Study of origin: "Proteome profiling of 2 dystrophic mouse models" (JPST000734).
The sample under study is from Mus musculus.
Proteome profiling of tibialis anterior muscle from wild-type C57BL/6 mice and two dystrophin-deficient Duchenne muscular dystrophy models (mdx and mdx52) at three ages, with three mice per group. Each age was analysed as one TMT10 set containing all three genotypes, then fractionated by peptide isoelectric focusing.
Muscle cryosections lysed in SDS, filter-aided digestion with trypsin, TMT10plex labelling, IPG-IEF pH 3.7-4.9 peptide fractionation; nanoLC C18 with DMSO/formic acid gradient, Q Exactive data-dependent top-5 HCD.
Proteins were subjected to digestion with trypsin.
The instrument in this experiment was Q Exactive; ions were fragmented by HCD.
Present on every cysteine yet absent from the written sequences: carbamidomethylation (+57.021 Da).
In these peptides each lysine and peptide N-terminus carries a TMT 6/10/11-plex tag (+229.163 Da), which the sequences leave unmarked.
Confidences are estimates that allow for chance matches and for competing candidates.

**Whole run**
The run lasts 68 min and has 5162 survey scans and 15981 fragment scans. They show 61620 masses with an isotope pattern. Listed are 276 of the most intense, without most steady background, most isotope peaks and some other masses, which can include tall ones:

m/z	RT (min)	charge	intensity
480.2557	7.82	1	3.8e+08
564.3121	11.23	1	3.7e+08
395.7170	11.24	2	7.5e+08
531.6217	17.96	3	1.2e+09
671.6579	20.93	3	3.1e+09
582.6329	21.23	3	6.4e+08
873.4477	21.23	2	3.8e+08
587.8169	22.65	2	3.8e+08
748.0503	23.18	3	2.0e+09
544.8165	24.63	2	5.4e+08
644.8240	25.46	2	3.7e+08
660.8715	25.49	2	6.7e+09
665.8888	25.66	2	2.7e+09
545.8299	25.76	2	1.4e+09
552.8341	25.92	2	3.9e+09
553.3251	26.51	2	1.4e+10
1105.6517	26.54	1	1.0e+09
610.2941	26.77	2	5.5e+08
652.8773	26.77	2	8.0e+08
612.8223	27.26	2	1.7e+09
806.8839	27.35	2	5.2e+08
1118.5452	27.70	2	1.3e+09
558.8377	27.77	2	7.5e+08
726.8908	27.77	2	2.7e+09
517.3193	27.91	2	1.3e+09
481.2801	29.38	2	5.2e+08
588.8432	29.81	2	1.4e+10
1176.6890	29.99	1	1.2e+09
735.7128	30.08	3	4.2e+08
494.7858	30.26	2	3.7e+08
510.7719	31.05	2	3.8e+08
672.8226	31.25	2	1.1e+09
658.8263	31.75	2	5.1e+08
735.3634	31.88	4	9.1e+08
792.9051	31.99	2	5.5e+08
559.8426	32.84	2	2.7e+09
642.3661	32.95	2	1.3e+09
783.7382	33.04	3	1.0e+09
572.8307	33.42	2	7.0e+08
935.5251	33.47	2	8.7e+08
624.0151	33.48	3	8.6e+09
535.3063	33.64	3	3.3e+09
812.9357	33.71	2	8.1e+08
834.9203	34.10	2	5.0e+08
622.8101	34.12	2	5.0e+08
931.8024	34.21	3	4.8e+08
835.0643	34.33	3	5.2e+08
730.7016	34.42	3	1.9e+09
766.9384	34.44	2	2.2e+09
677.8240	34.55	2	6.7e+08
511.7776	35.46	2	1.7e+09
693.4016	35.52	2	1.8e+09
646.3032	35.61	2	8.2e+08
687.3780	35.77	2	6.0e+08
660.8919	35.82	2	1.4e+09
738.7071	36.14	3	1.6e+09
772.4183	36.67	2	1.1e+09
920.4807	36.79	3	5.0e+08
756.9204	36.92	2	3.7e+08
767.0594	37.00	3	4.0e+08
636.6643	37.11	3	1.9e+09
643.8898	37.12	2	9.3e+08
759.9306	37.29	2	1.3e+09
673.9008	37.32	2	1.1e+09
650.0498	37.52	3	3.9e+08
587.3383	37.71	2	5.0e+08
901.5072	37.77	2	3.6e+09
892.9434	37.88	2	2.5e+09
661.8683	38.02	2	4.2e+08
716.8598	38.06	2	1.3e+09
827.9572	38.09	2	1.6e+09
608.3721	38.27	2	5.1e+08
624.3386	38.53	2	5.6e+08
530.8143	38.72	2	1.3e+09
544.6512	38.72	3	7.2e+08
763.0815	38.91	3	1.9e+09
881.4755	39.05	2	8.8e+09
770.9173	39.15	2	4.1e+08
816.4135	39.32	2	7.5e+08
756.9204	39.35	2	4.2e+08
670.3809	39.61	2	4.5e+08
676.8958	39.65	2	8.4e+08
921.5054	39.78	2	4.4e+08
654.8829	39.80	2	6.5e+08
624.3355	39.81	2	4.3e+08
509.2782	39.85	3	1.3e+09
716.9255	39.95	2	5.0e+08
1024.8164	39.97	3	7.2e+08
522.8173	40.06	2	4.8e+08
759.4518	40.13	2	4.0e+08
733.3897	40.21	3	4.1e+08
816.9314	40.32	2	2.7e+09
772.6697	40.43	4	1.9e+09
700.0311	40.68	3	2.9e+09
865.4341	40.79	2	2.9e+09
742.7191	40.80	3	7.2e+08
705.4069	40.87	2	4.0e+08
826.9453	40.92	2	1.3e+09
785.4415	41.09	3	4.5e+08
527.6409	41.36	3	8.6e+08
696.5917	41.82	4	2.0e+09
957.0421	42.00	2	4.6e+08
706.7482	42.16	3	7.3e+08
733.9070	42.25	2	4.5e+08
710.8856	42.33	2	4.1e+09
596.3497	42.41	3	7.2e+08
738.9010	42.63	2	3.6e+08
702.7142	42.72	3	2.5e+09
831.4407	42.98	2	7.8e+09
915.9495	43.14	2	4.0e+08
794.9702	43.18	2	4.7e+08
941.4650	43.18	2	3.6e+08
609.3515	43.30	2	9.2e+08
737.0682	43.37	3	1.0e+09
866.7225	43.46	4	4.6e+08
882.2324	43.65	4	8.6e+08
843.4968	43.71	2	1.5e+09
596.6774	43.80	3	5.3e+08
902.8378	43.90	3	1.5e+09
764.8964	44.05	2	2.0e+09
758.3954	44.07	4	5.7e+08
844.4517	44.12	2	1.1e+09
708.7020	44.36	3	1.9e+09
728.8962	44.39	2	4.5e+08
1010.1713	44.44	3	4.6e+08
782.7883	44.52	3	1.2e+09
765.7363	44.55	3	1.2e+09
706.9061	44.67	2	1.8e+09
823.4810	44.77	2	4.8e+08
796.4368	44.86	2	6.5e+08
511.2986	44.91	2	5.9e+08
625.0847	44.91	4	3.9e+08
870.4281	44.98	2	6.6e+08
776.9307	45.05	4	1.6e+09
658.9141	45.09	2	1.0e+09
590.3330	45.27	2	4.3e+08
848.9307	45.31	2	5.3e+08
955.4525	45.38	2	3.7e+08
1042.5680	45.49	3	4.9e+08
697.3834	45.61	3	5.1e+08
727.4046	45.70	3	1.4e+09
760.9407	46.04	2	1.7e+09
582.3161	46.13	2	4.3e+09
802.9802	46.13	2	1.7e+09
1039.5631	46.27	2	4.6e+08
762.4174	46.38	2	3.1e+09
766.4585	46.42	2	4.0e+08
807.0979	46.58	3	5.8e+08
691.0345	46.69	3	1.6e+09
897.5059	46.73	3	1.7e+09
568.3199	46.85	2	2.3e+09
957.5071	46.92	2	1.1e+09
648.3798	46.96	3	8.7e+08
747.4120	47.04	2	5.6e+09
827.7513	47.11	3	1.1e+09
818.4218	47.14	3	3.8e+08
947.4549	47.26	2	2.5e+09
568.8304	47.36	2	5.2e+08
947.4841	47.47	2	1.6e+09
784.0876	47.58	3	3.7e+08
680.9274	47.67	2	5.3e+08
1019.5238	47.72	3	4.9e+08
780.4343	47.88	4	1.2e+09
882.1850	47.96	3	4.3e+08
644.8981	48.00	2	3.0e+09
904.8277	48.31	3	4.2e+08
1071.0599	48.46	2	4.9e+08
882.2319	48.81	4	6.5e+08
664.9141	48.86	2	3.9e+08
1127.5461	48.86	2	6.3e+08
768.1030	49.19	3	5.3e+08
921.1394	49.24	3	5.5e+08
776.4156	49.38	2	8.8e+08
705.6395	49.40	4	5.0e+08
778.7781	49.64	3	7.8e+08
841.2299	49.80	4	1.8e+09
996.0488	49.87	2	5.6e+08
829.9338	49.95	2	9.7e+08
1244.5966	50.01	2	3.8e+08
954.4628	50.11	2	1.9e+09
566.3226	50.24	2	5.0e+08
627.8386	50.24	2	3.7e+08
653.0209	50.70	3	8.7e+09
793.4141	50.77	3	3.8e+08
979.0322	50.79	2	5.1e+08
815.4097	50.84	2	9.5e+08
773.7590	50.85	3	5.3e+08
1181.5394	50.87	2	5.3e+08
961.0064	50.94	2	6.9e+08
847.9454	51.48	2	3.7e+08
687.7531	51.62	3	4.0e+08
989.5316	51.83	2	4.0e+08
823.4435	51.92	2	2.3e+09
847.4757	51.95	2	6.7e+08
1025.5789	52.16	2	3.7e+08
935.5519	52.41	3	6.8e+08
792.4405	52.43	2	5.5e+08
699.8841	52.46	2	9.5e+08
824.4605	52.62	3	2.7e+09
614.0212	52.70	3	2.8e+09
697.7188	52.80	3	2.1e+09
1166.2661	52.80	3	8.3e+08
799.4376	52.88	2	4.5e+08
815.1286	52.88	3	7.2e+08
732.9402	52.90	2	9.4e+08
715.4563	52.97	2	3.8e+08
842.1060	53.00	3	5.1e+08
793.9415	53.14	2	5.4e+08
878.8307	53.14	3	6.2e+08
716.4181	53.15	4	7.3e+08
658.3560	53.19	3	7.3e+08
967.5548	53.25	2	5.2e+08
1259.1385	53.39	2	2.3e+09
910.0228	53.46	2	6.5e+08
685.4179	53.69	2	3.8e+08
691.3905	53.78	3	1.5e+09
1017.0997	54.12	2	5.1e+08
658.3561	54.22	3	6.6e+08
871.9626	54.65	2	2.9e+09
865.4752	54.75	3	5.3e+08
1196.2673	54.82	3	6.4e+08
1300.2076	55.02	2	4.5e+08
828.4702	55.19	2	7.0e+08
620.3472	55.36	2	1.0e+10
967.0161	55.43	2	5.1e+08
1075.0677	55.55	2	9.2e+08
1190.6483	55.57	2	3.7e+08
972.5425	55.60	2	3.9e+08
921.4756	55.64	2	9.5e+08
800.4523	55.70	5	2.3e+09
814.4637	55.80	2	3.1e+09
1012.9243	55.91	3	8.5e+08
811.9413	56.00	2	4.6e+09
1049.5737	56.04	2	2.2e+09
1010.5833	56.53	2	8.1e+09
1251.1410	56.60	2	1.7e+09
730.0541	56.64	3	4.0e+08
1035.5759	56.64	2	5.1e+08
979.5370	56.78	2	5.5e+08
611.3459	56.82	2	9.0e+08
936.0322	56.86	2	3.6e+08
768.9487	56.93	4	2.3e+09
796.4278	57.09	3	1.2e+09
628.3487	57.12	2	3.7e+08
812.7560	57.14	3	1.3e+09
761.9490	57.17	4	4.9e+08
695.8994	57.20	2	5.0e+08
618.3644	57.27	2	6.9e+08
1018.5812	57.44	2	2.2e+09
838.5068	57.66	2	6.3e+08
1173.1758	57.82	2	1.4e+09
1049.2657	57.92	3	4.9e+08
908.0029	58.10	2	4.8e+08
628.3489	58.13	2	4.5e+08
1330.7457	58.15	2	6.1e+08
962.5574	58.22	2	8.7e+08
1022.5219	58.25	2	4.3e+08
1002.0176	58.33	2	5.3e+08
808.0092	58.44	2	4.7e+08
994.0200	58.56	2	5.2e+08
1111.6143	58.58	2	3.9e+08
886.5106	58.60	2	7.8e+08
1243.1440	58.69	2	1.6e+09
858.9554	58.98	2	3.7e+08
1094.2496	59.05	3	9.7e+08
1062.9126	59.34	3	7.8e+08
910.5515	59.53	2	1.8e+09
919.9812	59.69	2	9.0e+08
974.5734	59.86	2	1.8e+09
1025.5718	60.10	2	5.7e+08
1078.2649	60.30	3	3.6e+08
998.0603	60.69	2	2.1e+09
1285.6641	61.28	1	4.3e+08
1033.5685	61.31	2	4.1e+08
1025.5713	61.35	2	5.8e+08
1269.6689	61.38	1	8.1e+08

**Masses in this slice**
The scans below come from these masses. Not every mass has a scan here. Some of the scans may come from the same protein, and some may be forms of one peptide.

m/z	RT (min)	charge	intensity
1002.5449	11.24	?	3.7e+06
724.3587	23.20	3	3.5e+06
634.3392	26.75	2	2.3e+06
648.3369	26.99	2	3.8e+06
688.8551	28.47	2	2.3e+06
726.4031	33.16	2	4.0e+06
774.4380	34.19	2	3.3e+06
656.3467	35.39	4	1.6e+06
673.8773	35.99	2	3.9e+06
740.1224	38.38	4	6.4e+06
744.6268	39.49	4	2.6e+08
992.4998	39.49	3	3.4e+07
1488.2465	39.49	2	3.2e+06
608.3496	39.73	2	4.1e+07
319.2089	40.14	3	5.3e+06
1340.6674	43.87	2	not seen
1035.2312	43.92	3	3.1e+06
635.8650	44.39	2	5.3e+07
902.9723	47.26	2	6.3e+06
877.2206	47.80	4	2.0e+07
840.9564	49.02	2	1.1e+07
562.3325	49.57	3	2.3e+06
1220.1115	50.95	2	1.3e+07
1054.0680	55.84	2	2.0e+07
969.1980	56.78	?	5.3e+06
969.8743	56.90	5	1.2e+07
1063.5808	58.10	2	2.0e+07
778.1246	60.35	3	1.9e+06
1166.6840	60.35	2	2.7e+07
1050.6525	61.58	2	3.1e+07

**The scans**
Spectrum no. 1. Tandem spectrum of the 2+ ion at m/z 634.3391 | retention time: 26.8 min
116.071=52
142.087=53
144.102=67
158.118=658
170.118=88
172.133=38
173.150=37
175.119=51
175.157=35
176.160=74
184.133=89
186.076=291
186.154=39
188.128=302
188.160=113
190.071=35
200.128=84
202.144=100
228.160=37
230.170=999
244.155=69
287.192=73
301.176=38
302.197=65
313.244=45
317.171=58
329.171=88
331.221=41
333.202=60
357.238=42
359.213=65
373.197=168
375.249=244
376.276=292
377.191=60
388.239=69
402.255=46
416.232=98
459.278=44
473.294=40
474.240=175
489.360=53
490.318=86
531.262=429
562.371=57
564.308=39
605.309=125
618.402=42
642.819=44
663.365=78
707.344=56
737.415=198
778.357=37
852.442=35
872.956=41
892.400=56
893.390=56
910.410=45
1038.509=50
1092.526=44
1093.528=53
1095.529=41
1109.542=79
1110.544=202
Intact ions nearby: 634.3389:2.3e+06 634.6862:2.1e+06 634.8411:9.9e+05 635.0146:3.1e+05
Interpreted peaks: 230.17 whole tag, 287.19 b1, 376.28 y1, 388.24 a2, 416.23 b2, 473.29 y2-NH3, 490.32 y2, 531.26 b3, 663.37 y3-NH3, 737.42 y4, 778.36 b5, 852.44 y5, 892.40 b6
Candidates, best first: {"GEDGW(kyn)NK": "probable, 90%"}

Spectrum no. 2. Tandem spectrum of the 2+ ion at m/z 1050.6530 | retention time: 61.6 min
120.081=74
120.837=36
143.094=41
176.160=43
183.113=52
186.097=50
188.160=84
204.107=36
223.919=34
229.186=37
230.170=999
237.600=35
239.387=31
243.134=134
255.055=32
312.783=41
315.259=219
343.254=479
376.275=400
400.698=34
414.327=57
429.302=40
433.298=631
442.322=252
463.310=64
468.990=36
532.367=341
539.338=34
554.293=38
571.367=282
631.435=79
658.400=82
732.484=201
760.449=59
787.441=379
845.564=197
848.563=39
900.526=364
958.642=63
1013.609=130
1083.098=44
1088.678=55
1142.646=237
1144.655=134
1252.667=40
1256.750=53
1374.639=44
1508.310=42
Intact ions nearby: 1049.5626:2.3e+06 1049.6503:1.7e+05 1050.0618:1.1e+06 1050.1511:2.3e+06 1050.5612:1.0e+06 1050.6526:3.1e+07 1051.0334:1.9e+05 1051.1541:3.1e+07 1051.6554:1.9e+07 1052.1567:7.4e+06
Interpreted peaks: 230.17 whole tag, 243.13 int(EL), 315.26 a1, 343.25 b1, 376.28 y1, 414.33 a2, 433.30 y2, 442.32 b2, 532.37 y3, 571.37 b3, 631.44 y4, 658.40 b4, 732.48 y5, 787.44 b5, 845.56 y6, 900.53 b6, 958.64 y7, 1013.61 b7, 1142.65 b8
Candidates, best first: {"LVESELLEILTVVGK": "confident, 99%"}

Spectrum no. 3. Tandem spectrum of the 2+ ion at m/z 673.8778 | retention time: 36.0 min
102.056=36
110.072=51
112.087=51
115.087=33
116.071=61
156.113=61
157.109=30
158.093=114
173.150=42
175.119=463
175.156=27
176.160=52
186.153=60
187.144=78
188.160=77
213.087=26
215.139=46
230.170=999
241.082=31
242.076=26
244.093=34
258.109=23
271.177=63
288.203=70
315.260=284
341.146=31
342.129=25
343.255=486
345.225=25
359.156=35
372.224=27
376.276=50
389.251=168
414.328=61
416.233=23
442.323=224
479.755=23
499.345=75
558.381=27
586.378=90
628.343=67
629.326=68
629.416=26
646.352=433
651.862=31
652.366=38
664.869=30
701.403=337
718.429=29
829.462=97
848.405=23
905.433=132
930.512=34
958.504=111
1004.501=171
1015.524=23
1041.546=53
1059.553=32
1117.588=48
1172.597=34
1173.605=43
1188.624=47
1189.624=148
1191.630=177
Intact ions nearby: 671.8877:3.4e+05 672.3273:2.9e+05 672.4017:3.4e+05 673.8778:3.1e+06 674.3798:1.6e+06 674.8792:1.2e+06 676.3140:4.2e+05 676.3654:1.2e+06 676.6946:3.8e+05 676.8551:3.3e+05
Interpreted peaks: 102.06 imm. E, 112.09 imm. R-NH3, 157.11 y1-H2O, 158.09 y1-NH3, 175.12 y1, 187.14 int(TL-CO), 215.14 int(TL), 230.17 whole tag, 244.09 int(DQ), 258.11 int(QE), 271.18 y2-NH3, 288.20 y2, 315.26 a1, 341.15 int(QET-H2O), 343.26 b1, 359.16 int(QET), 372.22 y3-NH3, 389.25 y3, 414.33 a2, 442.32 b2, 499.35 b3, 558.38 a4, 586.38 b4, 628.34 y5-H2O, 629.33 y5-NH3, 646.35 y5, 664.87 prec-H2O^2+, 701.40 b5, 829.46 b6, 848.41 y7, 905.43 y8, 930.51 a7, 958.50 b7, 1004.50 y9, 1041.55 b8-H2O, 1059.55 b8
Candidates, best first: {"LVGSDQETLR": "confident, 99%"}

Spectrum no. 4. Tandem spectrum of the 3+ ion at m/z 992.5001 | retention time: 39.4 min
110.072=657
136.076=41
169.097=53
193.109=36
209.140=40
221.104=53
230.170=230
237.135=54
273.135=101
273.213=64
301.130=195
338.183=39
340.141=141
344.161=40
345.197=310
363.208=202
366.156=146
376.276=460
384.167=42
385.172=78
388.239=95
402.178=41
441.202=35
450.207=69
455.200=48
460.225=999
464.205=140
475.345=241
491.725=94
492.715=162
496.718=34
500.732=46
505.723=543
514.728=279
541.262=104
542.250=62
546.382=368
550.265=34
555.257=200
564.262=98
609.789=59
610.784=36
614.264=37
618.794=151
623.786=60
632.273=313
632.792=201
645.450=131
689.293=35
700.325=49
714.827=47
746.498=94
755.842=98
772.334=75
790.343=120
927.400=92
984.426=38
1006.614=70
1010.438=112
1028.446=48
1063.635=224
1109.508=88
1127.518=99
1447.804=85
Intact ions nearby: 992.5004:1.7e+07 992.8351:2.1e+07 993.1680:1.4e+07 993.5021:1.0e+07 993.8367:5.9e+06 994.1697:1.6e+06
Interpreted peaks: 110.07 imm. H, 136.08 imm. Y, 169.10 int(PA), 209.14 int(VH-CO), 230.17 whole tag, 237.14 int(VH), 273.14 int(HY-CO), 301.13 int(HY), 338.18 int(HTV), 345.20 b1, 376.28 y1, 384.17 int(HYT-H2O), 385.17 int(PATD), 402.18 int(HYT), 455.20 b7-H2O^2+, 460.23 b2, 464.21 b7^2+, 475.35 y2, 505.72 b8-H2O^2+, 514.73 b8^2+, 546.38 y3, 555.26 b9-H2O^2+, 564.26 b9^2+, 614.26 b4-H2O, 623.79 b10-H2O^2+, 632.27 b4, 632.79 b10^2+, 645.45 y4, 689.29 b5, 746.50 y5, 755.84 b12-H2O^2+, 772.33 b6-H2O, 790.34 b6, 927.40 b7, 1006.61 y7, 1010.44 b8-H2O, 1028.45 b8, 1063.64 y8, 1109.51 b9-H2O, 1127.52 b9, 1447.80 y12
Candidates, best first: {"DN(deam)GDGTHTVHYTPATDGPYTVAVK": "confident, 99%"}

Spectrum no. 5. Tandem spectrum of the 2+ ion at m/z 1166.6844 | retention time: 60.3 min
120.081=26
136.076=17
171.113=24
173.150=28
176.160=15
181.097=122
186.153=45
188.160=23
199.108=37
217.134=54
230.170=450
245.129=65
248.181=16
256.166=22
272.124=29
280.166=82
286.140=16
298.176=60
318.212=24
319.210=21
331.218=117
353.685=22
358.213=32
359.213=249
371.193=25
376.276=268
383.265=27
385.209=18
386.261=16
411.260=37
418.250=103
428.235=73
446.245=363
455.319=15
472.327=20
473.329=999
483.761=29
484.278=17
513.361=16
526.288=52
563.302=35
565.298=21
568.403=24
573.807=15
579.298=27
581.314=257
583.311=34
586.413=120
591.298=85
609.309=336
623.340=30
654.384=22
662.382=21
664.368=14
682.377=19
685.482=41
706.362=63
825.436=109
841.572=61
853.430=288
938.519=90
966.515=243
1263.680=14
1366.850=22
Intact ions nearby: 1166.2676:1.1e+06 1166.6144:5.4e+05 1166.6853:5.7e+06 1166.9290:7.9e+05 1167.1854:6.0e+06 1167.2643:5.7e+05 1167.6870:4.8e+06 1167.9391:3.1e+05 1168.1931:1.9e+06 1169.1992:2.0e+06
Interpreted peaks: 120.08 imm. F, 136.08 imm. Y, 171.11 int(PT-CO), 181.10 int(PT-H2O), 199.11 int(PT), 217.13 int(PF-CO), 230.17 whole tag, 245.13 int(PF), 256.17 int(GVV), 272.12 int(DGV), 280.17 int(PTV-H2O), 286.14 int(IDG), 298.18 int(PTV), 331.22 a1, 358.21 int(PFL), 359.21 b1, 371.19 int(DGVV), 376.28 y1, 385.21 int(VIDG), 411.26 int(LPTV), 418.25 a2, 428.24 b2-H2O, 446.25 b2, 455.32 y2-H2O, 473.33 y2, 526.29 int(PTVID), 568.40 y3-H2O, 581.31 a3, 583.31 int(PTVIDG), 586.41 y3, 591.30 b3-H2O, 609.31 b3, 685.48 y4, 706.36 b4, 825.44 a5, 841.57 y6, 853.43 b5, 938.52 a6, 966.52 b6, 1263.68 b9, 1366.85 y11
Candidates, best first: {"ESYPFLPTVIDGVVLPK": "confident, 99%"}

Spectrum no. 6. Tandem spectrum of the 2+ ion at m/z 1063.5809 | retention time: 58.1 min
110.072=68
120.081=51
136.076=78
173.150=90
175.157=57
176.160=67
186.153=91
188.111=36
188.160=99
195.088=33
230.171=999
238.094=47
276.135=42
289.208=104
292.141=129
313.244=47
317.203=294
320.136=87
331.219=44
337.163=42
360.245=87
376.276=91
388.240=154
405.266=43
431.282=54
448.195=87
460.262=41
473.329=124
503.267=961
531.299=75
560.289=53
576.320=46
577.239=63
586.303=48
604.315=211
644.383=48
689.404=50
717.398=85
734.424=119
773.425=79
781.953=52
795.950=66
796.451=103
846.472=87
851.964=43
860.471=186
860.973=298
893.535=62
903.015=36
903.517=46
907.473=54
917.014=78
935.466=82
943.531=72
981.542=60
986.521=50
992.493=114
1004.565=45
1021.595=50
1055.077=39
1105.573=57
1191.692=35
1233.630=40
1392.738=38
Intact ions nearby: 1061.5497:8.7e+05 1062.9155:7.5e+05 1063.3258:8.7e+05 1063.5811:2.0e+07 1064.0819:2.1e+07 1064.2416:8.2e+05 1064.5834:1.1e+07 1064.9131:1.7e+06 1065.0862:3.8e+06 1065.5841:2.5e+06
Interpreted peaks: 120.08 imm. F, 230.17 whole tag, 276.14 y2-H2O, 289.21 a1, 317.20 b1, 360.25 a2, 388.24 b2, 503.27 b3, 576.32 a4, 586.30 b4-H2O, 604.32 b4, 689.40 a5, 717.40 b5, 795.95 b10^2+, 796.45 b10^2+ isotope, 851.96 b11-NH3^2+, 860.47 b11^2+, 860.97 b11^2+ isotope, 893.54 y5, 907.47 a6, 917.01 b12^2+, 935.47 b6, 992.49 b7, 1004.57 y6-NH3, 1021.60 y6, 1055.08 prec-NH3^2+, 1105.57 b8, 1191.69 y8, 1233.63 b9, 1392.74 y9-NH3
Candidates, best first: {"SADTLW(diox)GIQKELQF": "probable, 90%"}

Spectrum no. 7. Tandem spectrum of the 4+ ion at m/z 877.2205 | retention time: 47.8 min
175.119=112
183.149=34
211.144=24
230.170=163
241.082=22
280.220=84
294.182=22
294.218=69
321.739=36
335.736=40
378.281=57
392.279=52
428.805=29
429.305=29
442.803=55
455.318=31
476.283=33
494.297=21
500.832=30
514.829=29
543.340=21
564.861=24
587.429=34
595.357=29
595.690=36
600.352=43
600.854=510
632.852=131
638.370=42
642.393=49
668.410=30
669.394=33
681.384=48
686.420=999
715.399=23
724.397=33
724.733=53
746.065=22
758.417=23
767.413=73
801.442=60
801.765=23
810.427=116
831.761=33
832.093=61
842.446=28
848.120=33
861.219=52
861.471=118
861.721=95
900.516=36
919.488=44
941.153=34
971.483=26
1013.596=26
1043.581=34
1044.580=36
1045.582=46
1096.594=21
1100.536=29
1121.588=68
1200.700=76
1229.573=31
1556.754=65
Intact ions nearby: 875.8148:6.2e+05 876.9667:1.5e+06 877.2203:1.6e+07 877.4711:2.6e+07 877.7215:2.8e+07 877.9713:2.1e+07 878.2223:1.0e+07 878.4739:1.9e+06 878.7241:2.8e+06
Interpreted peaks: 175.12 y1, 183.15 int(PL-CO), 211.14 int(PL), 230.17 whole tag, 294.22 b1^2+, 455.32 int(PK), 476.28 y4, 587.43 b1, 632.85 b8^2+, 668.41 y6-H2O, 669.39 y6-NH3, 681.38 b9^2+, 686.42 y6, 801.44 y7, 831.76 b16^3+, 832.09 b16^3+ isotope, 842.45 int(PKEEE), 861.22 prec-CH4SO^4+, 861.47 prec-CH4SO^4+ isotope, 861.72 prec-CH4SO^4+ 2nd isotope, 900.52 y8, 971.48 int(PKEEEE), 1013.60 y9, 1121.59 y17^2+, 1200.70 b8-CH4SO
Candidates, best first: {"KM(ox)LTGSGDPKEEEEEELVDPLTTVR": "probable, 90%"}

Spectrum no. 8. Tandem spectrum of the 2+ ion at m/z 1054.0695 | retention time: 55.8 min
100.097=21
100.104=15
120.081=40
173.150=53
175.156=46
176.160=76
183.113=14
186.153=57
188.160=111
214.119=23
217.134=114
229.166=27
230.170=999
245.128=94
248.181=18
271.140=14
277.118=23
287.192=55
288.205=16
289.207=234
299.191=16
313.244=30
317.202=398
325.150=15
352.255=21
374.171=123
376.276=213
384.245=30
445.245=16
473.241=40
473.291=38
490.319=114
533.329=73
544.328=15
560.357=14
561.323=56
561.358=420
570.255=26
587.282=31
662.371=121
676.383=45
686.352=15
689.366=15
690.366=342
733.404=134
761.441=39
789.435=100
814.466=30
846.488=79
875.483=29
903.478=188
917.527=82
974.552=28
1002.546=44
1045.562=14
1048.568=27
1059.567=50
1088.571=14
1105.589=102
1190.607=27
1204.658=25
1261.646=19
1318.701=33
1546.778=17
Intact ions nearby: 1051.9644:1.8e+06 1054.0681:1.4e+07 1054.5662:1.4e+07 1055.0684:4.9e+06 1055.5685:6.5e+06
Interpreted peaks: 120.08 imm. F, 214.12 int(VN), 217.13 int(PF-CO), 230.17 whole tag, 245.13 int(PF), 271.14 int(NVG), 277.12 int(FE), 289.21 a1, 317.20 b1, 374.17 int(PFE), 376.28 y1, 473.24 int(PFEV), 473.29 y2-NH3, 490.32 y2, 533.33 a3, 544.33 y3-NH3, 561.32 b3, 561.36 y3, 587.28 int(PFEVN), 662.37 a4, 676.38 y4, 686.35 int(PFEVNV), 690.37 b4, 733.40 y5, 761.44 a5, 789.44 b5, 846.49 y6, 875.48 a6, 903.48 b6, 917.53 y7, 974.55 a7, 1002.55 b7, 1045.56 prec-NH3^2+, 1048.57 y8, 1059.57 b8, 1088.57 y9-NH3, 1105.59 y9, 1190.61 b9, 1204.66 y10, 1261.65 b10, 1318.70 y11, 1546.78 b13
Candidates, best first: {"SPFEVNVGMALGDANK": "confident, 99%"}

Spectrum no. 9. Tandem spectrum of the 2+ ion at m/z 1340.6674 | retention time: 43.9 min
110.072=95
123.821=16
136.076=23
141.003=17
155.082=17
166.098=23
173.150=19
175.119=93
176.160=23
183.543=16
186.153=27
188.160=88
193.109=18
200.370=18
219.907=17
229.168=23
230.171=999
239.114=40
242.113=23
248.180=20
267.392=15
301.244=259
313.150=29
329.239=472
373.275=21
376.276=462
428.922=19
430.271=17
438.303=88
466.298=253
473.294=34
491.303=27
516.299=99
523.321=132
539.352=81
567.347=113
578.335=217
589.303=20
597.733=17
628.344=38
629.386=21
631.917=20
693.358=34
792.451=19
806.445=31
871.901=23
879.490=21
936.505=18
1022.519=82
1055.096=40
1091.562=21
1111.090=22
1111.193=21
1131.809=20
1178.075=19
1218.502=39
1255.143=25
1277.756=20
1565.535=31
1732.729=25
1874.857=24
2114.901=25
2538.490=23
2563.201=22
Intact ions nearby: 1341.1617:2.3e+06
Interpreted peaks: 110.07 imm. H, 136.08 imm. Y, 230.17 whole tag, 239.11 int(HT), 242.11 int(PSG), 301.24 a1, 313.15 int(PSGA), 329.24 b1, 376.28 y1, 438.30 a2, 466.30 b2, 473.29 y2-H2O, 491.30 y2, 539.35 a3, 567.35 b3, 578.34 y3, 693.36 y4, 806.45 y5, 879.49 b7, 1022.52 y7
Candidates, best first: {"VHTPSGAVEECYVSELDSDK": "confident, 99%"}

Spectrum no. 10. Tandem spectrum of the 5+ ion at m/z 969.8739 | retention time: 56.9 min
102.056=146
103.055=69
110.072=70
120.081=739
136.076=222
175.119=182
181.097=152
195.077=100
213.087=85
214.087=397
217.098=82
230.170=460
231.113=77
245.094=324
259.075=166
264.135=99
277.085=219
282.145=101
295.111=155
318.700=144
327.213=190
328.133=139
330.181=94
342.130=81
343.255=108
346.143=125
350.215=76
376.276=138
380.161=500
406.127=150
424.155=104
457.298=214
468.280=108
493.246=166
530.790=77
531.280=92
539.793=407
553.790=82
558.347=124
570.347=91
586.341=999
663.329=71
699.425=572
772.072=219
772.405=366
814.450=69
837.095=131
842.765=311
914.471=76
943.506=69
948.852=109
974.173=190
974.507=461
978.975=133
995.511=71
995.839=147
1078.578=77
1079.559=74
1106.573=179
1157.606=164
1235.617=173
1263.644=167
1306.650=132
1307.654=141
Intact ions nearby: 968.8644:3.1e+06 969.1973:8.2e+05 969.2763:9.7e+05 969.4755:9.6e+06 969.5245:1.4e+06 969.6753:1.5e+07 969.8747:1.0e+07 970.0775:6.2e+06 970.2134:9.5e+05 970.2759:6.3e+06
Interpreted peaks: 102.06 imm. E, 110.07 imm. H, 120.08 imm. F, 136.08 imm. Y, 175.12 y1, 213.09 int(PD), 230.17 whole tag, 259.08 int(M(ox)E-H2O), 277.09 int(M(ox)E), 295.11 int(FM(ox)), 343.26 b1, 406.13 int(M(ox)EE), 424.16 int(FM(ox)E), 457.30 b2, 468.28 y3, 558.35 a3, 570.35 int(PDK), 586.34 b3, 699.43 b4, 772.07 y17^3+, 772.41 y17^3+ isotope, 814.45 b5, 842.77 y19^3+, 943.51 b6-H2O, 978.98 y16^2+, 1106.57 b7-H2O, 1157.61 y17^2+, 1235.62 b8-H2O, 1263.64 y19^2+, 1306.65 b9-H2O, 1307.65 b9-H2O isotope
Candidates, best first: {"LNEIDFYEAFM(ox)EEPMTIPDKPNSEEEIVSFVEEHRR isolated at M+1": "possible, 40%"}

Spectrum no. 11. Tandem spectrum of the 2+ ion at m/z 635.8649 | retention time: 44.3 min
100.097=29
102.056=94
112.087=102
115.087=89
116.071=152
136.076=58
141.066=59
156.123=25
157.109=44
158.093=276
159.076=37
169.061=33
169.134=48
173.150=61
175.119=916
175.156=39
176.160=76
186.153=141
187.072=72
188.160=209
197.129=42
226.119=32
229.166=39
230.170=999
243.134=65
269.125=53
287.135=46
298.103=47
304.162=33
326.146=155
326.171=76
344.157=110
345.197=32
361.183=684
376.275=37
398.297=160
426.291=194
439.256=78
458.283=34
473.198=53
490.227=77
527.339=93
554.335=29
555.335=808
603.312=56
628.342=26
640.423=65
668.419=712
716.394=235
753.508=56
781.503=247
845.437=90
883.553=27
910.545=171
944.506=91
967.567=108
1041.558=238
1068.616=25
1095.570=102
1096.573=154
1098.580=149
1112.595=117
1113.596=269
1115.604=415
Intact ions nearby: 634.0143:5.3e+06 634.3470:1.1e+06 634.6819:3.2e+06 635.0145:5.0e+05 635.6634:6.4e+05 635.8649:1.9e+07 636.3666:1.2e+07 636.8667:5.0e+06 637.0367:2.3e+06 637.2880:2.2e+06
Interpreted peaks: 102.06 imm. E, 112.09 imm. R-NH3, 157.11 y1-H2O, 158.09 y1-NH3, 159.08 int(EG-CO), 169.06 int(EG-H2O), 175.12 y1, 187.07 int(EG), 230.17 whole tag, 243.13 int(EL), 287.14 y2-NH3, 304.16 y2, 344.16 y3-NH3, 361.18 y3, 398.30 a2, 426.29 b2, 473.20 y4-NH3, 490.23 y4, 527.34 a3, 555.34 b3, 603.31 y5, 640.42 a4, 668.42 b4, 716.39 y6, 753.51 a5, 781.50 b5, 845.44 y7, 910.55 b6, 944.51 y8, 967.57 b7
Candidates, best first: {"PVELIEGER": "confident, 99%"}

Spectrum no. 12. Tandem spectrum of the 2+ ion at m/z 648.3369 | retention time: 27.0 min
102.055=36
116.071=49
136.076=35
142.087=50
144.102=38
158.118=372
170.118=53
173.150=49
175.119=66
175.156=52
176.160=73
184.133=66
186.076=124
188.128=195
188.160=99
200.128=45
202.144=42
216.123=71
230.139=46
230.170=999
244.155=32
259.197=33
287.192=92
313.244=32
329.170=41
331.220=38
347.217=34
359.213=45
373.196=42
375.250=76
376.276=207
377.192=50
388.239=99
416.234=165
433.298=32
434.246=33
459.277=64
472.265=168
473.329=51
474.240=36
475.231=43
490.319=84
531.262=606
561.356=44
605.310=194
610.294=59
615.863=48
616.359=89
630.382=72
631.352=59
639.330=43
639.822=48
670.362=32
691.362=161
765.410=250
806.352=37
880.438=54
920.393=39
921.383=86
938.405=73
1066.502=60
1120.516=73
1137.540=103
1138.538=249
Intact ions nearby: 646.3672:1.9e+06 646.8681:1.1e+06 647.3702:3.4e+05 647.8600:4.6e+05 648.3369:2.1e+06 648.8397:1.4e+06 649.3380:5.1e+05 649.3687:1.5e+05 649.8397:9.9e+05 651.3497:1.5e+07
Against scan 1, this peptide measures about 28.00 Da heavier. Shared peaks include scan 1's b1, b2, b3, y1 and y2. Moved by the same mass: that scan's b5 to 806.35, b6 to 920.39, y4 to 765.41, y5 to 880.44.
Interpreted peaks: 102.06 imm. E, 230.17 whole tag, 259.20 a1, 287.19 b1, 376.28 y1, 388.24 a2, 416.23 b2, 490.32 y2, 531.26 b3, 639.33 prec-H2O^2+, 639.82 prec-NH3^2+, 691.36 y3-NH3, 765.41 y4, 806.35 b5, 880.44 y5, 920.39 b6
Candidates, best first: {"GEDGW(diox)NK": "probable, 90%"}

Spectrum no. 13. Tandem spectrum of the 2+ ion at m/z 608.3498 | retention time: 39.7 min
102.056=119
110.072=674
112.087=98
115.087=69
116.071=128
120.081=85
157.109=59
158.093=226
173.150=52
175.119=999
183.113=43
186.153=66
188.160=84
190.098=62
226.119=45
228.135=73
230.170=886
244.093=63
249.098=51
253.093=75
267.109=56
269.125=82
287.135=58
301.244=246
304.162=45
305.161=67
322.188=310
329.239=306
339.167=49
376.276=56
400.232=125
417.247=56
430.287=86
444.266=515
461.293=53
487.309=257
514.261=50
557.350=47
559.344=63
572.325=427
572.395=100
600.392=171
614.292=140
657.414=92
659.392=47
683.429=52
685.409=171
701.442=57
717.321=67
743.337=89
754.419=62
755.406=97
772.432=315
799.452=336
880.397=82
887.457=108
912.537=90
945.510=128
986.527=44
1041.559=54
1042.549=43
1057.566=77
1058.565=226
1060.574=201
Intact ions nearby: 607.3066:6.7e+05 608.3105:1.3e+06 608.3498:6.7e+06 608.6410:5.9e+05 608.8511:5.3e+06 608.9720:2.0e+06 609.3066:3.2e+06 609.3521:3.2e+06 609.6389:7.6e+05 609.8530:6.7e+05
Interpreted peaks: 102.06 imm. E, 112.09 imm. R-NH3, 157.11 y1-H2O, 158.09 y1-NH3, 175.12 y1, 228.14 int(LN), 230.17 whole tag, 244.09 int(DQ), 287.14 y2-NH3, 301.24 a1, 304.16 y2, 329.24 b1, 417.25 y3, 444.27 b2, 514.26 y4-NH3, 572.33 b3, 657.41 a4, 685.41 b4, 754.42 y6-H2O, 755.41 y6-NH3, 772.43 y6, 799.45 b5, 887.46 y7, 912.54 b6
Candidates, best first: {"VDQLNLER": "confident, 99%"}

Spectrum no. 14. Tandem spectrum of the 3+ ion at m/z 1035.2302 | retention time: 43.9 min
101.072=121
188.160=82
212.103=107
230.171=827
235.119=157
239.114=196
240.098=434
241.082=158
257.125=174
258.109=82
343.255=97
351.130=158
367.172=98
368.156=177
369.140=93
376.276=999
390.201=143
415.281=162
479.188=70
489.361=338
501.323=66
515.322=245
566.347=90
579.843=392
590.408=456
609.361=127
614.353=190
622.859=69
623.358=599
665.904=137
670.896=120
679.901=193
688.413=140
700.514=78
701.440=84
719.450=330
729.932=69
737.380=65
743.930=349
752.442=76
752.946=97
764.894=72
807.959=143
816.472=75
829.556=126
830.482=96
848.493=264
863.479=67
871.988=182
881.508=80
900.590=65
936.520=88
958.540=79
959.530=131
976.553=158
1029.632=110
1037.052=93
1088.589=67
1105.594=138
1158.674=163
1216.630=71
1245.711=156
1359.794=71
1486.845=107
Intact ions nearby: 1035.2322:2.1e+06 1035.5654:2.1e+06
Interpreted peaks: 101.07 imm. Q, 230.17 whole tag, 240.10 int(QE-H2O), 257.13 int(QQ), 258.11 int(QE), 343.26 b1, 376.28 y1, 415.28 b3^2+, 489.36 y2, 515.32 b5^2+, 579.84 b6^2+, 590.41 y3, 614.35 b7-H2O^2+, 623.36 b7^2+, 670.90 b8-H2O^2+, 679.90 b8^2+, 700.51 b2, 701.44 y4-H2O, 719.45 y4, 743.93 b9^2+, 807.96 b10^2+, 829.56 b3, 830.48 y5-H2O, 848.49 y5, 863.48 b11-NH3^2+, 871.99 b11^2+, 900.59 b4, 958.54 y6-H2O, 959.53 y6-NH3, 976.55 y6, 1029.63 b5, 1105.59 y7, 1158.67 b6, 1216.63 y8-NH3, 1245.71 b7, 1486.85 b9
Candidates, best first: {"LKEAEESLQQQQQEQEETLK": "confident, 99%"}

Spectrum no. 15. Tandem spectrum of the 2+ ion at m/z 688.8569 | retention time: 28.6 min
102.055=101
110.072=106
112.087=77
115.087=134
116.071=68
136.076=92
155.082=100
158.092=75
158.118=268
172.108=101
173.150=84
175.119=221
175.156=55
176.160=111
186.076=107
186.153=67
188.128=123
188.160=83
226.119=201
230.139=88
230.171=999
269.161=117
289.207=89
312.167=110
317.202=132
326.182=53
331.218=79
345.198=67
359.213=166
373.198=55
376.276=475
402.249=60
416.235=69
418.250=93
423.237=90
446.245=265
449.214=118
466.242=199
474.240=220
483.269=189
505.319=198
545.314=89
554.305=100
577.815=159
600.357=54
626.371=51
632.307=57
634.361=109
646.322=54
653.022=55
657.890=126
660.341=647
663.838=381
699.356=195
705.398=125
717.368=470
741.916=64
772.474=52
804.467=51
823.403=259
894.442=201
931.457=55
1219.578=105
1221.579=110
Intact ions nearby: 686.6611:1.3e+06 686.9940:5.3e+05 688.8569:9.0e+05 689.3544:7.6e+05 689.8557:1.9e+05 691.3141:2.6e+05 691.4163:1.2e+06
Interpreted peaks: 102.06 imm. E, 112.09 imm. R-NH3, 136.08 imm. Y, 158.09 y1-NH3, 175.12 y1, 226.12 int(APG), 230.17 whole tag, 289.21 a1, 312.17 y3-NH3, 317.20 b1, 418.25 a2, 446.25 b2, 483.27 y5, 545.31 b3, 554.31 y6, 660.34 b4, 717.37 y7, 823.40 b5, 894.44 b6, 931.46 y9
Candidates, best first: {"SEVDYAPGPGR": "confident, 99%"}

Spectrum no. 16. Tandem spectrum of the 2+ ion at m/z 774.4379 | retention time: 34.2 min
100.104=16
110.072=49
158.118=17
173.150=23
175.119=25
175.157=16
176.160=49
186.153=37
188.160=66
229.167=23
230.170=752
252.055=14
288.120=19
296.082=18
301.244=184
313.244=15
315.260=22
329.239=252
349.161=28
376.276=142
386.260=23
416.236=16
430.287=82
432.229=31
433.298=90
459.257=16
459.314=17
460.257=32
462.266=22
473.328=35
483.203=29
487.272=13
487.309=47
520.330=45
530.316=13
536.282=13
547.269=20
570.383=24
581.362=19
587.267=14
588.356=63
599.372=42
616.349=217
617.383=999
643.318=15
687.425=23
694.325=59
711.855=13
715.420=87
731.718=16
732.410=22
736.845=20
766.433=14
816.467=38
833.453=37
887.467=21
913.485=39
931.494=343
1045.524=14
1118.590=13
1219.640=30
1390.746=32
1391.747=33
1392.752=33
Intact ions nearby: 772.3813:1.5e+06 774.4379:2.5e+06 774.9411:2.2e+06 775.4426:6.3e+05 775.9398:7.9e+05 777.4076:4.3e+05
Interpreted peaks: 230.17 whole tag, 288.12 int(TGE), 301.24 a1, 329.24 b1, 376.28 y1, 430.29 b2, 433.30 y2, 459.31 a3, 487.31 b3, 520.33 y3, 588.36 a4, 599.37 y4-H2O, 616.35 b4, 617.38 y4, 687.43 a5, 715.42 b5, 732.41 y5, 816.47 b6, 833.45 y6, 913.49 b7-H2O, 931.49 b7, 1118.59 y9, 1219.64 y10
Candidates, best first: {"VTGEVTDPSGK": "confident, 99%"}

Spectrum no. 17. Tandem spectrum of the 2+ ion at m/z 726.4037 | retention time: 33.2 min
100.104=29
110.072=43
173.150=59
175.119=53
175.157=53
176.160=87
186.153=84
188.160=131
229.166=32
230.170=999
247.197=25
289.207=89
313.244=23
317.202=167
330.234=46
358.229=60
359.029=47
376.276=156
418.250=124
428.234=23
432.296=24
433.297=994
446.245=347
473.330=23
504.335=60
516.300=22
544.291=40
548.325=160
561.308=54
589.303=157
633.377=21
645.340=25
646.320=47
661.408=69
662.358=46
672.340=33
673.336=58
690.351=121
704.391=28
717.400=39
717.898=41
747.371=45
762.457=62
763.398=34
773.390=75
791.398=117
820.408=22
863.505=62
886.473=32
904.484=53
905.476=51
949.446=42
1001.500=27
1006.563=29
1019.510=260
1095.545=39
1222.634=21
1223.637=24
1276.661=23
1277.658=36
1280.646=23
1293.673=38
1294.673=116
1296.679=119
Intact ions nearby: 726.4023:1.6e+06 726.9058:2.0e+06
Interpreted peaks: 230.17 whole tag, 289.21 a1, 317.20 b1, 376.28 y1, 418.25 a2, 428.23 b2-H2O, 433.30 y2, 446.25 b2, 548.33 y3, 561.31 a3, 589.30 b3, 661.41 y4, 662.36 a4, 672.34 b4-H2O, 690.35 b4, 717.40 prec-H2O^2+, 717.90 prec-H2O^2+ isotope, 762.46 y5, 773.39 b5-H2O, 791.40 b5, 863.51 y6, 886.47 b6-H2O, 904.48 b6, 1001.50 b7-H2O, 1006.56 y7, 1019.51 b7
Candidates, best first: {"SEE(me)TTIDGK": "probable, 90%"}

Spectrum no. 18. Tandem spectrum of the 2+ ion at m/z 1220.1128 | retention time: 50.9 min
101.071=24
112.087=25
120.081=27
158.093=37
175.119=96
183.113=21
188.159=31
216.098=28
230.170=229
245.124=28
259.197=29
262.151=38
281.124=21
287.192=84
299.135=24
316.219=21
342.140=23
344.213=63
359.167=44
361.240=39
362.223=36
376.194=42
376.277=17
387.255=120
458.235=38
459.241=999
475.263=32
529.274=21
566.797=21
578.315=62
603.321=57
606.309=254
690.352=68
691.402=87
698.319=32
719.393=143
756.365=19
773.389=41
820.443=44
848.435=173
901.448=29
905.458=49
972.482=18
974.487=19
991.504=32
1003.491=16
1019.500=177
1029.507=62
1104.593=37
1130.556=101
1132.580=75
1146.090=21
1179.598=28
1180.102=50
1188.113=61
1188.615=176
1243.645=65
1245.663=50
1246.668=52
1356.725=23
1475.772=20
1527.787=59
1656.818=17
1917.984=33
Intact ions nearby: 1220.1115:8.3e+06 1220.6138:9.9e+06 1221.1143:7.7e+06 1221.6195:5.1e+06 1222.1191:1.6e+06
Interpreted peaks: 101.07 imm. Q, 112.09 imm. R-NH3, 120.08 imm. F, 158.09 y1-NH3, 175.12 y1, 216.10 int(SQ), 230.17 whole tag, 245.12 y2-NH3, 259.20 a1, 262.15 y2, 287.19 b1, 316.22 a2, 344.21 b2, 359.17 y3-NH3, 376.19 y3, 458.24 y4-NH3, 459.24 b3, 475.26 y4, 578.32 a4, 603.32 y5, 606.31 b4, 690.35 y6, 691.40 a5, 719.39 b5, 773.39 y7-CH4SO, 820.44 a6, 848.44 b6, 901.45 y8-CH4SO, 905.46 b7, 972.48 y9-CH4SO, 991.50 a8, 1019.50 b8, 1029.51 y10-CH4SO, 1104.59 a9, 1130.56 y11-CH4SO, 1132.58 b9, 1188.11 prec-CH4SO^2+, 1243.65 y12-CH4SO, 1245.66 b10, 1246.67 b10 isotope, 1356.73 y13-CH4SO, 1527.79 y15-CH4SO
Candidates, best first: {"GGDFLEGNIITGAQM(ox)SQVNSR": "confident, 99%"}

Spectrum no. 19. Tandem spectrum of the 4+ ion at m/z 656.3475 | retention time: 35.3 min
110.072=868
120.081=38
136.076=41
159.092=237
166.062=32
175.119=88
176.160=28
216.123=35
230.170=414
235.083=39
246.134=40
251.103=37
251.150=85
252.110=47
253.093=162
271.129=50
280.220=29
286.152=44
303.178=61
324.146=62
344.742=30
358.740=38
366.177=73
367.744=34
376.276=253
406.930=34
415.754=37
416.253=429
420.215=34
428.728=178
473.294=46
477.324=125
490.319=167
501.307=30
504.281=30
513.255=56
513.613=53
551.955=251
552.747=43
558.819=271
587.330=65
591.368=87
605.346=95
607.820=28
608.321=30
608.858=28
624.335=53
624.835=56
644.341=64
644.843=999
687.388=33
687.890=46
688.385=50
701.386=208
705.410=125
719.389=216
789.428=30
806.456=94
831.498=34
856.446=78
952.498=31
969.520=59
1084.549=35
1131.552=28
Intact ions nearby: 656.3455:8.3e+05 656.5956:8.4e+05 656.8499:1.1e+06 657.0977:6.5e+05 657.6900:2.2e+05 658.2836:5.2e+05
Interpreted peaks: 110.07 imm. H, 136.08 imm. Y, 230.17 whole tag, 251.15 int(LH), 253.09 int(HD), 358.74 b2^2+, 366.18 int(DLH), 376.28 y1, 416.25 b3^2+, 477.32 y2, 501.31 b5^2+, 513.61 b10^3+, 551.96 b11^3+, 558.82 b6^2+, 587.33 b7^2+, 591.37 y3, 644.84 b8^2+, 688.39 y4-NH3, 701.39 b9^2+, 705.41 y4, 789.43 y5-NH3, 806.46 y5, 831.50 b3, 952.50 y6-NH3, 969.52 y6, 1084.55 y7
Candidates, best first: {"KEDLGDGDLHDYTNNTK": "confident, 99%"}

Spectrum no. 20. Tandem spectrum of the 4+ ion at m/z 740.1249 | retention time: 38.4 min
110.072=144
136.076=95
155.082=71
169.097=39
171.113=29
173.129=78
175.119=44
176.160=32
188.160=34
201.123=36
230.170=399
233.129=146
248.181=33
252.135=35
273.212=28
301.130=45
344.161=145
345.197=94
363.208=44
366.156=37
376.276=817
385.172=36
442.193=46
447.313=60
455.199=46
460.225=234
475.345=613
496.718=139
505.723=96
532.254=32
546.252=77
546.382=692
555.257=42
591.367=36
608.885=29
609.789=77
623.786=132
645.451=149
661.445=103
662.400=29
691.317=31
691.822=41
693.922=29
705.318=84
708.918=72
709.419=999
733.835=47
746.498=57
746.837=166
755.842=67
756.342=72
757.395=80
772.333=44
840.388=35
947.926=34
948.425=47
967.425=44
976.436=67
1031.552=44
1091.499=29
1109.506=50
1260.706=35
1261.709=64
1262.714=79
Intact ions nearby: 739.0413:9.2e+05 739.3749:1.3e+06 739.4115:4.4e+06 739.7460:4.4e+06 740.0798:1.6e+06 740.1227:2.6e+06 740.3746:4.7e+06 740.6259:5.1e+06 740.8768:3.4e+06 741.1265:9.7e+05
Compared with scan 4, this peptide measures about 18.01 Da lighter. Shared peaks include scan 4's b1, y1, y2, y3, y4 and y5. Shifted by that mass, divided by the ion's charge: that scan's b6 to 772.33, b7^2+ to 455.20, b8^2+ to 505.72, b9 to 1109.51, b9^2+ to 555.26.
Interpreted peaks: 110.07 imm. H, 136.08 imm. Y, 155.08 int(GP), 169.10 int(PA), 171.11 int(VA), 173.13 int(TV-CO), 201.12 int(TV), 230.17 whole tag, 301.13 int(HY), 345.20 b1, 376.28 y1, 385.17 int(PATD), 442.19 int(PATDG), 455.20 b7^2+, 475.35 y2, 496.72 b8-H2O^2+, 505.72 b8^2+, 546.25 b9-H2O^2+, 546.38 y3, 555.26 b9^2+, 623.79 b10^2+, 645.45 y4, 705.32 b11^2+, 746.50 y5, 746.84 b12-H2O^2+, 755.84 b12^2+, 756.34 b12^2+ isotope, 772.33 b6, 947.93 b16^2+, 948.43 b16^2+ isotope, 967.43 b17-H2O^2+, 976.44 b17^2+, 1091.50 b9-H2O, 1109.51 b9, 1261.71 y10-H2O, 1262.71 y10-H2O isotope
Candidates, best first: {"DN(-nh3)GDGTHTVHYTPATDGPYTVAVK": "likely, 70%"}

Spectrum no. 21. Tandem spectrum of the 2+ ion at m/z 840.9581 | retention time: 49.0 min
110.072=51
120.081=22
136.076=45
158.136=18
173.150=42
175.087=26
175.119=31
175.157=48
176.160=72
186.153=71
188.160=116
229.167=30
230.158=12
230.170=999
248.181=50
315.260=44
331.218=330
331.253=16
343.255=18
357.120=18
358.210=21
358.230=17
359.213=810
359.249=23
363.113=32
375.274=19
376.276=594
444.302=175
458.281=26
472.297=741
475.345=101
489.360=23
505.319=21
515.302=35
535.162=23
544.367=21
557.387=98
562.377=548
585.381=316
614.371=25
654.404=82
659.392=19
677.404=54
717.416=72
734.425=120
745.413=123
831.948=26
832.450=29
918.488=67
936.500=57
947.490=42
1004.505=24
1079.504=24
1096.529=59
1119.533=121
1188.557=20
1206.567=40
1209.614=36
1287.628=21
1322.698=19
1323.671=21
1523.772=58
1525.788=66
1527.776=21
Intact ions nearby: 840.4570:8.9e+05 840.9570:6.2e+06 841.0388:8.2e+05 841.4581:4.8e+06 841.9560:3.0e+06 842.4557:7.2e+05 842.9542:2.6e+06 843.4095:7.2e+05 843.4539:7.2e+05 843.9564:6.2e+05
Interpreted peaks: 230.17 whole tag, 331.22 a1, 359.21 b1, 359.25 y1-NH3, 363.11 int(CW(ox)), 376.28 y1, 444.30 a2, 472.30 b2, 475.35 y2, 535.16 int(CW(ox)GD), 544.37 y3-H2O, 557.39 a3, 562.38 y3, 585.38 b3, 659.39 y4-H2O, 677.40 y4, 717.42 a4, 734.43 y5, 745.41 b4, 831.95 prec-H2O^2+, 832.45 prec-NH3^2+, 918.49 y6-H2O, 936.50 y6, 947.49 b5, 1004.51 b6, 1079.50 y7-NH3, 1096.53 y7, 1119.53 b7, 1188.56 b8-H2O, 1206.57 b8, 1209.61 y8, 1287.63 b9-H2O, 1322.70 y9
Candidates, best first: {"ELICW(ox)GDSVK": "probable, 90%"}

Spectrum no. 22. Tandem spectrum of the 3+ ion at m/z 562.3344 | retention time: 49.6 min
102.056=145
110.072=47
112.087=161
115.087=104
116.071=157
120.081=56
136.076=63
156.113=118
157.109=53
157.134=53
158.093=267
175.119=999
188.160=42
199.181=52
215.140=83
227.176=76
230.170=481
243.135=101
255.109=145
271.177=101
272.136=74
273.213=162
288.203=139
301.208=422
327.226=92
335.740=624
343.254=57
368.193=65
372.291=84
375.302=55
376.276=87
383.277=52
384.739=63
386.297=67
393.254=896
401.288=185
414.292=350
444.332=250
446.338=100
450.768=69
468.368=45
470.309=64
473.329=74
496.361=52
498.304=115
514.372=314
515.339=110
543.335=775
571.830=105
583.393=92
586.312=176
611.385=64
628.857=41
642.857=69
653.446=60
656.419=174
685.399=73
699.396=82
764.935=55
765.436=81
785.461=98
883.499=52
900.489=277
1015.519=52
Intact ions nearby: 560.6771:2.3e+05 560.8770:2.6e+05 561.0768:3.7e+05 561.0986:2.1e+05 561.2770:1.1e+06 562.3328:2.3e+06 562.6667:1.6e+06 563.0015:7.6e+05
Interpreted peaks: 102.06 imm. E, 112.09 imm. R-NH3, 157.11 y1-H2O, 158.09 y1-NH3, 175.12 y1, 199.18 int(LL-CO), 215.14 int(LE-CO), 227.18 int(LL), 230.17 whole tag, 243.14 int(LE), 271.18 y2-NH3, 272.14 int(DR), 273.21 a1, 288.20 y2, 301.21 b1, 327.23 y5-NH3^2+, 335.74 y5^2+, 383.28 y3-H2O, 384.74 y6-NH3^2+, 386.30 a2, 393.25 y6^2+, 401.29 y3, 414.29 b2, 450.77 y7^2+, 496.36 y4-H2O, 498.30 int(DRLL), 514.37 y4, 515.34 a3, 543.34 b3, 571.83 y9^2+, 586.31 b8^2+, 642.86 b9^2+, 653.45 y5-NH3, 656.42 b4, 699.40 b10^2+, 785.46 b5, 883.50 y7-NH3, 900.49 b6, 1015.52 b7
Candidates, best first: {"ALELEN(deam)DRLLLR": "confident, 99%"}

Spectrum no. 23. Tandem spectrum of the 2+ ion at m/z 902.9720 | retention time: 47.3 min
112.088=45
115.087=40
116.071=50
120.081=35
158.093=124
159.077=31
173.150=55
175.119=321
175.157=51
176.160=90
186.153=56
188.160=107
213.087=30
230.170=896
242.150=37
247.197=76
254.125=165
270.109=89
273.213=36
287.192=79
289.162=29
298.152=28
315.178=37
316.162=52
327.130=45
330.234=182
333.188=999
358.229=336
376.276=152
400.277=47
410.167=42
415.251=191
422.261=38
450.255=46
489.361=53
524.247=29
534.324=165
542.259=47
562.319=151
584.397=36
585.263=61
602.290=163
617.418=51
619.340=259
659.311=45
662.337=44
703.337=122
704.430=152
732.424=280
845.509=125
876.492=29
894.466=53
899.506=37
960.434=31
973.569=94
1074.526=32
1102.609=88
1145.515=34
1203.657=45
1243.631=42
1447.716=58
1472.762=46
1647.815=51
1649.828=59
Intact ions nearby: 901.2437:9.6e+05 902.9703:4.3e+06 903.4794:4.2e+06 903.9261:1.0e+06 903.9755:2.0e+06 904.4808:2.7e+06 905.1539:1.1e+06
Interpreted peaks: 112.09 imm. R-NH3, 120.08 imm. F, 158.09 y1-NH3, 159.08 int(GT), 175.12 y1, 230.17 whole tag, 242.15 int(LQ), 270.11 int(PGD), 315.18 y3-H2O, 316.16 y3-NH3, 327.13 int(PGDG), 330.23 a1, 333.19 y3, 358.23 b1, 415.25 b2, 534.32 a3, 562.32 b3, 585.26 y6-NH3, 602.29 y6, 619.34 b4, 703.34 y7, 704.43 a5, 732.42 b5, 845.51 b6, 894.47 prec-NH3^2+, 960.43 y9, 973.57 b7, 1102.61 b8, 1203.66 b9, 1243.63 y12, 1447.72 y14, 1472.76 b12
Candidates, best first: {"QGFGLLQETPGDGTR": "confident, 99%"}

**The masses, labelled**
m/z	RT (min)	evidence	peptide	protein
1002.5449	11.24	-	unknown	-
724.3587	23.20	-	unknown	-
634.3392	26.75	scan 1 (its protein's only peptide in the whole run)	GEDGW(kyn)NK	Ranbp2 (rests on one peptide)
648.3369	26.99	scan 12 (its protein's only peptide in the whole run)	GEDGW(diox)NK	Ranbp2 (rests on one peptide)
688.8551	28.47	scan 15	SEVDYAPGPGR	Inppl1
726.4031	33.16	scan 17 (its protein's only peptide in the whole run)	SEE(me)TTIDGK	Trdn (rests on one peptide)
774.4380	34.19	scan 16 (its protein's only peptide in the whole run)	VTGEVTDPSGK	Osbp (rests on one peptide)
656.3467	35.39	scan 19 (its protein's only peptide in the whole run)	KEDLGDGDLHDYTNNTK	Gimap8 (rests on one peptide)
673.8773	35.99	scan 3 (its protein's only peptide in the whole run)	LVGSDQETLR	Slc25a25 (rests on one peptide)
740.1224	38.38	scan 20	DN(-nh3)GDGTHTVHYTPATDGPYTVAVK (uncertain)	Flnc, if the peptide is right
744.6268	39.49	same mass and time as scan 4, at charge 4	DN(deam)GDGTHTVHYTPATDGPYTVAVK	Flnc
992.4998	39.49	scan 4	DN(deam)GDGTHTVHYTPATDGPYTVAVK	Flnc
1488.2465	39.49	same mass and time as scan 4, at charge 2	DN(deam)GDGTHTVHYTPATDGPYTVAVK	Flnc
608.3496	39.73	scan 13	VDQLNLER	Inppl1
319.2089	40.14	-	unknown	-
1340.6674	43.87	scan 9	VHTPSGAVEECYVSELDSDK	Flnc
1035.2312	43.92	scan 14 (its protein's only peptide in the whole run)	LKEAEESLQQQQQEQEETLK	Gripap1 (rests on one peptide)
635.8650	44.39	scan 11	PVELIEGER	Casq1
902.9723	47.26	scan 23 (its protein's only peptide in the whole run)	QGFGLLQETPGDGTR	Ppip5k1 (rests on one peptide)
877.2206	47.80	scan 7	KM(ox)LTGSGDPKEEEEEELVDPLTTVR	Uqcrh
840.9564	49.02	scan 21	ELICW(ox)GDSVK	Agl
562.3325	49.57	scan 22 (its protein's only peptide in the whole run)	ALELEN(deam)DRLLLR	Lmnb2 (rests on one peptide)
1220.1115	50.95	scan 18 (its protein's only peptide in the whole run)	GGDFLEGNIITGAQM(ox)SQVNSR	Acox1 (rests on one peptide)
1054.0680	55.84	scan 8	SPFEVNVGMALGDANK	Flnc
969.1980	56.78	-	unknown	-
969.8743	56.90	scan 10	LNEIDFYEAFM(ox)EEPMTIPDKPNSEEEIVSFVEEHRR isolated at M+1 (only a guess)	Casq1, if the peptide is right
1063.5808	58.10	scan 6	SADTLW(diox)GIQKELQF	Ldha
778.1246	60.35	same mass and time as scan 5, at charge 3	ESYPFLPTVIDGVVLPK	Ces1d
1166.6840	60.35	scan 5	ESYPFLPTVIDGVVLPK	Ces1d
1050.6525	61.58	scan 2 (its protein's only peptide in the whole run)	LVESELLEILTVVGK	Unc45b (rests on one peptide)

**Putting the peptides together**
- Scans 4, 8 and 9: 3 peptides of Filamin-C (Flnc, Q8VHX6). These scans cover residues 363-378, 1496-1519 and 2445-2464 of its 2726 residues. Scan 20 may belong here too.
- Scans 13 and 15: 2 peptides of Phosphatidylinositol 3,4,5-trisphosphate 5-phosphatase 2 (Inppl1, Q6P549). These scans cover residues 635-642 and 1132-1142 of its 1257 residues.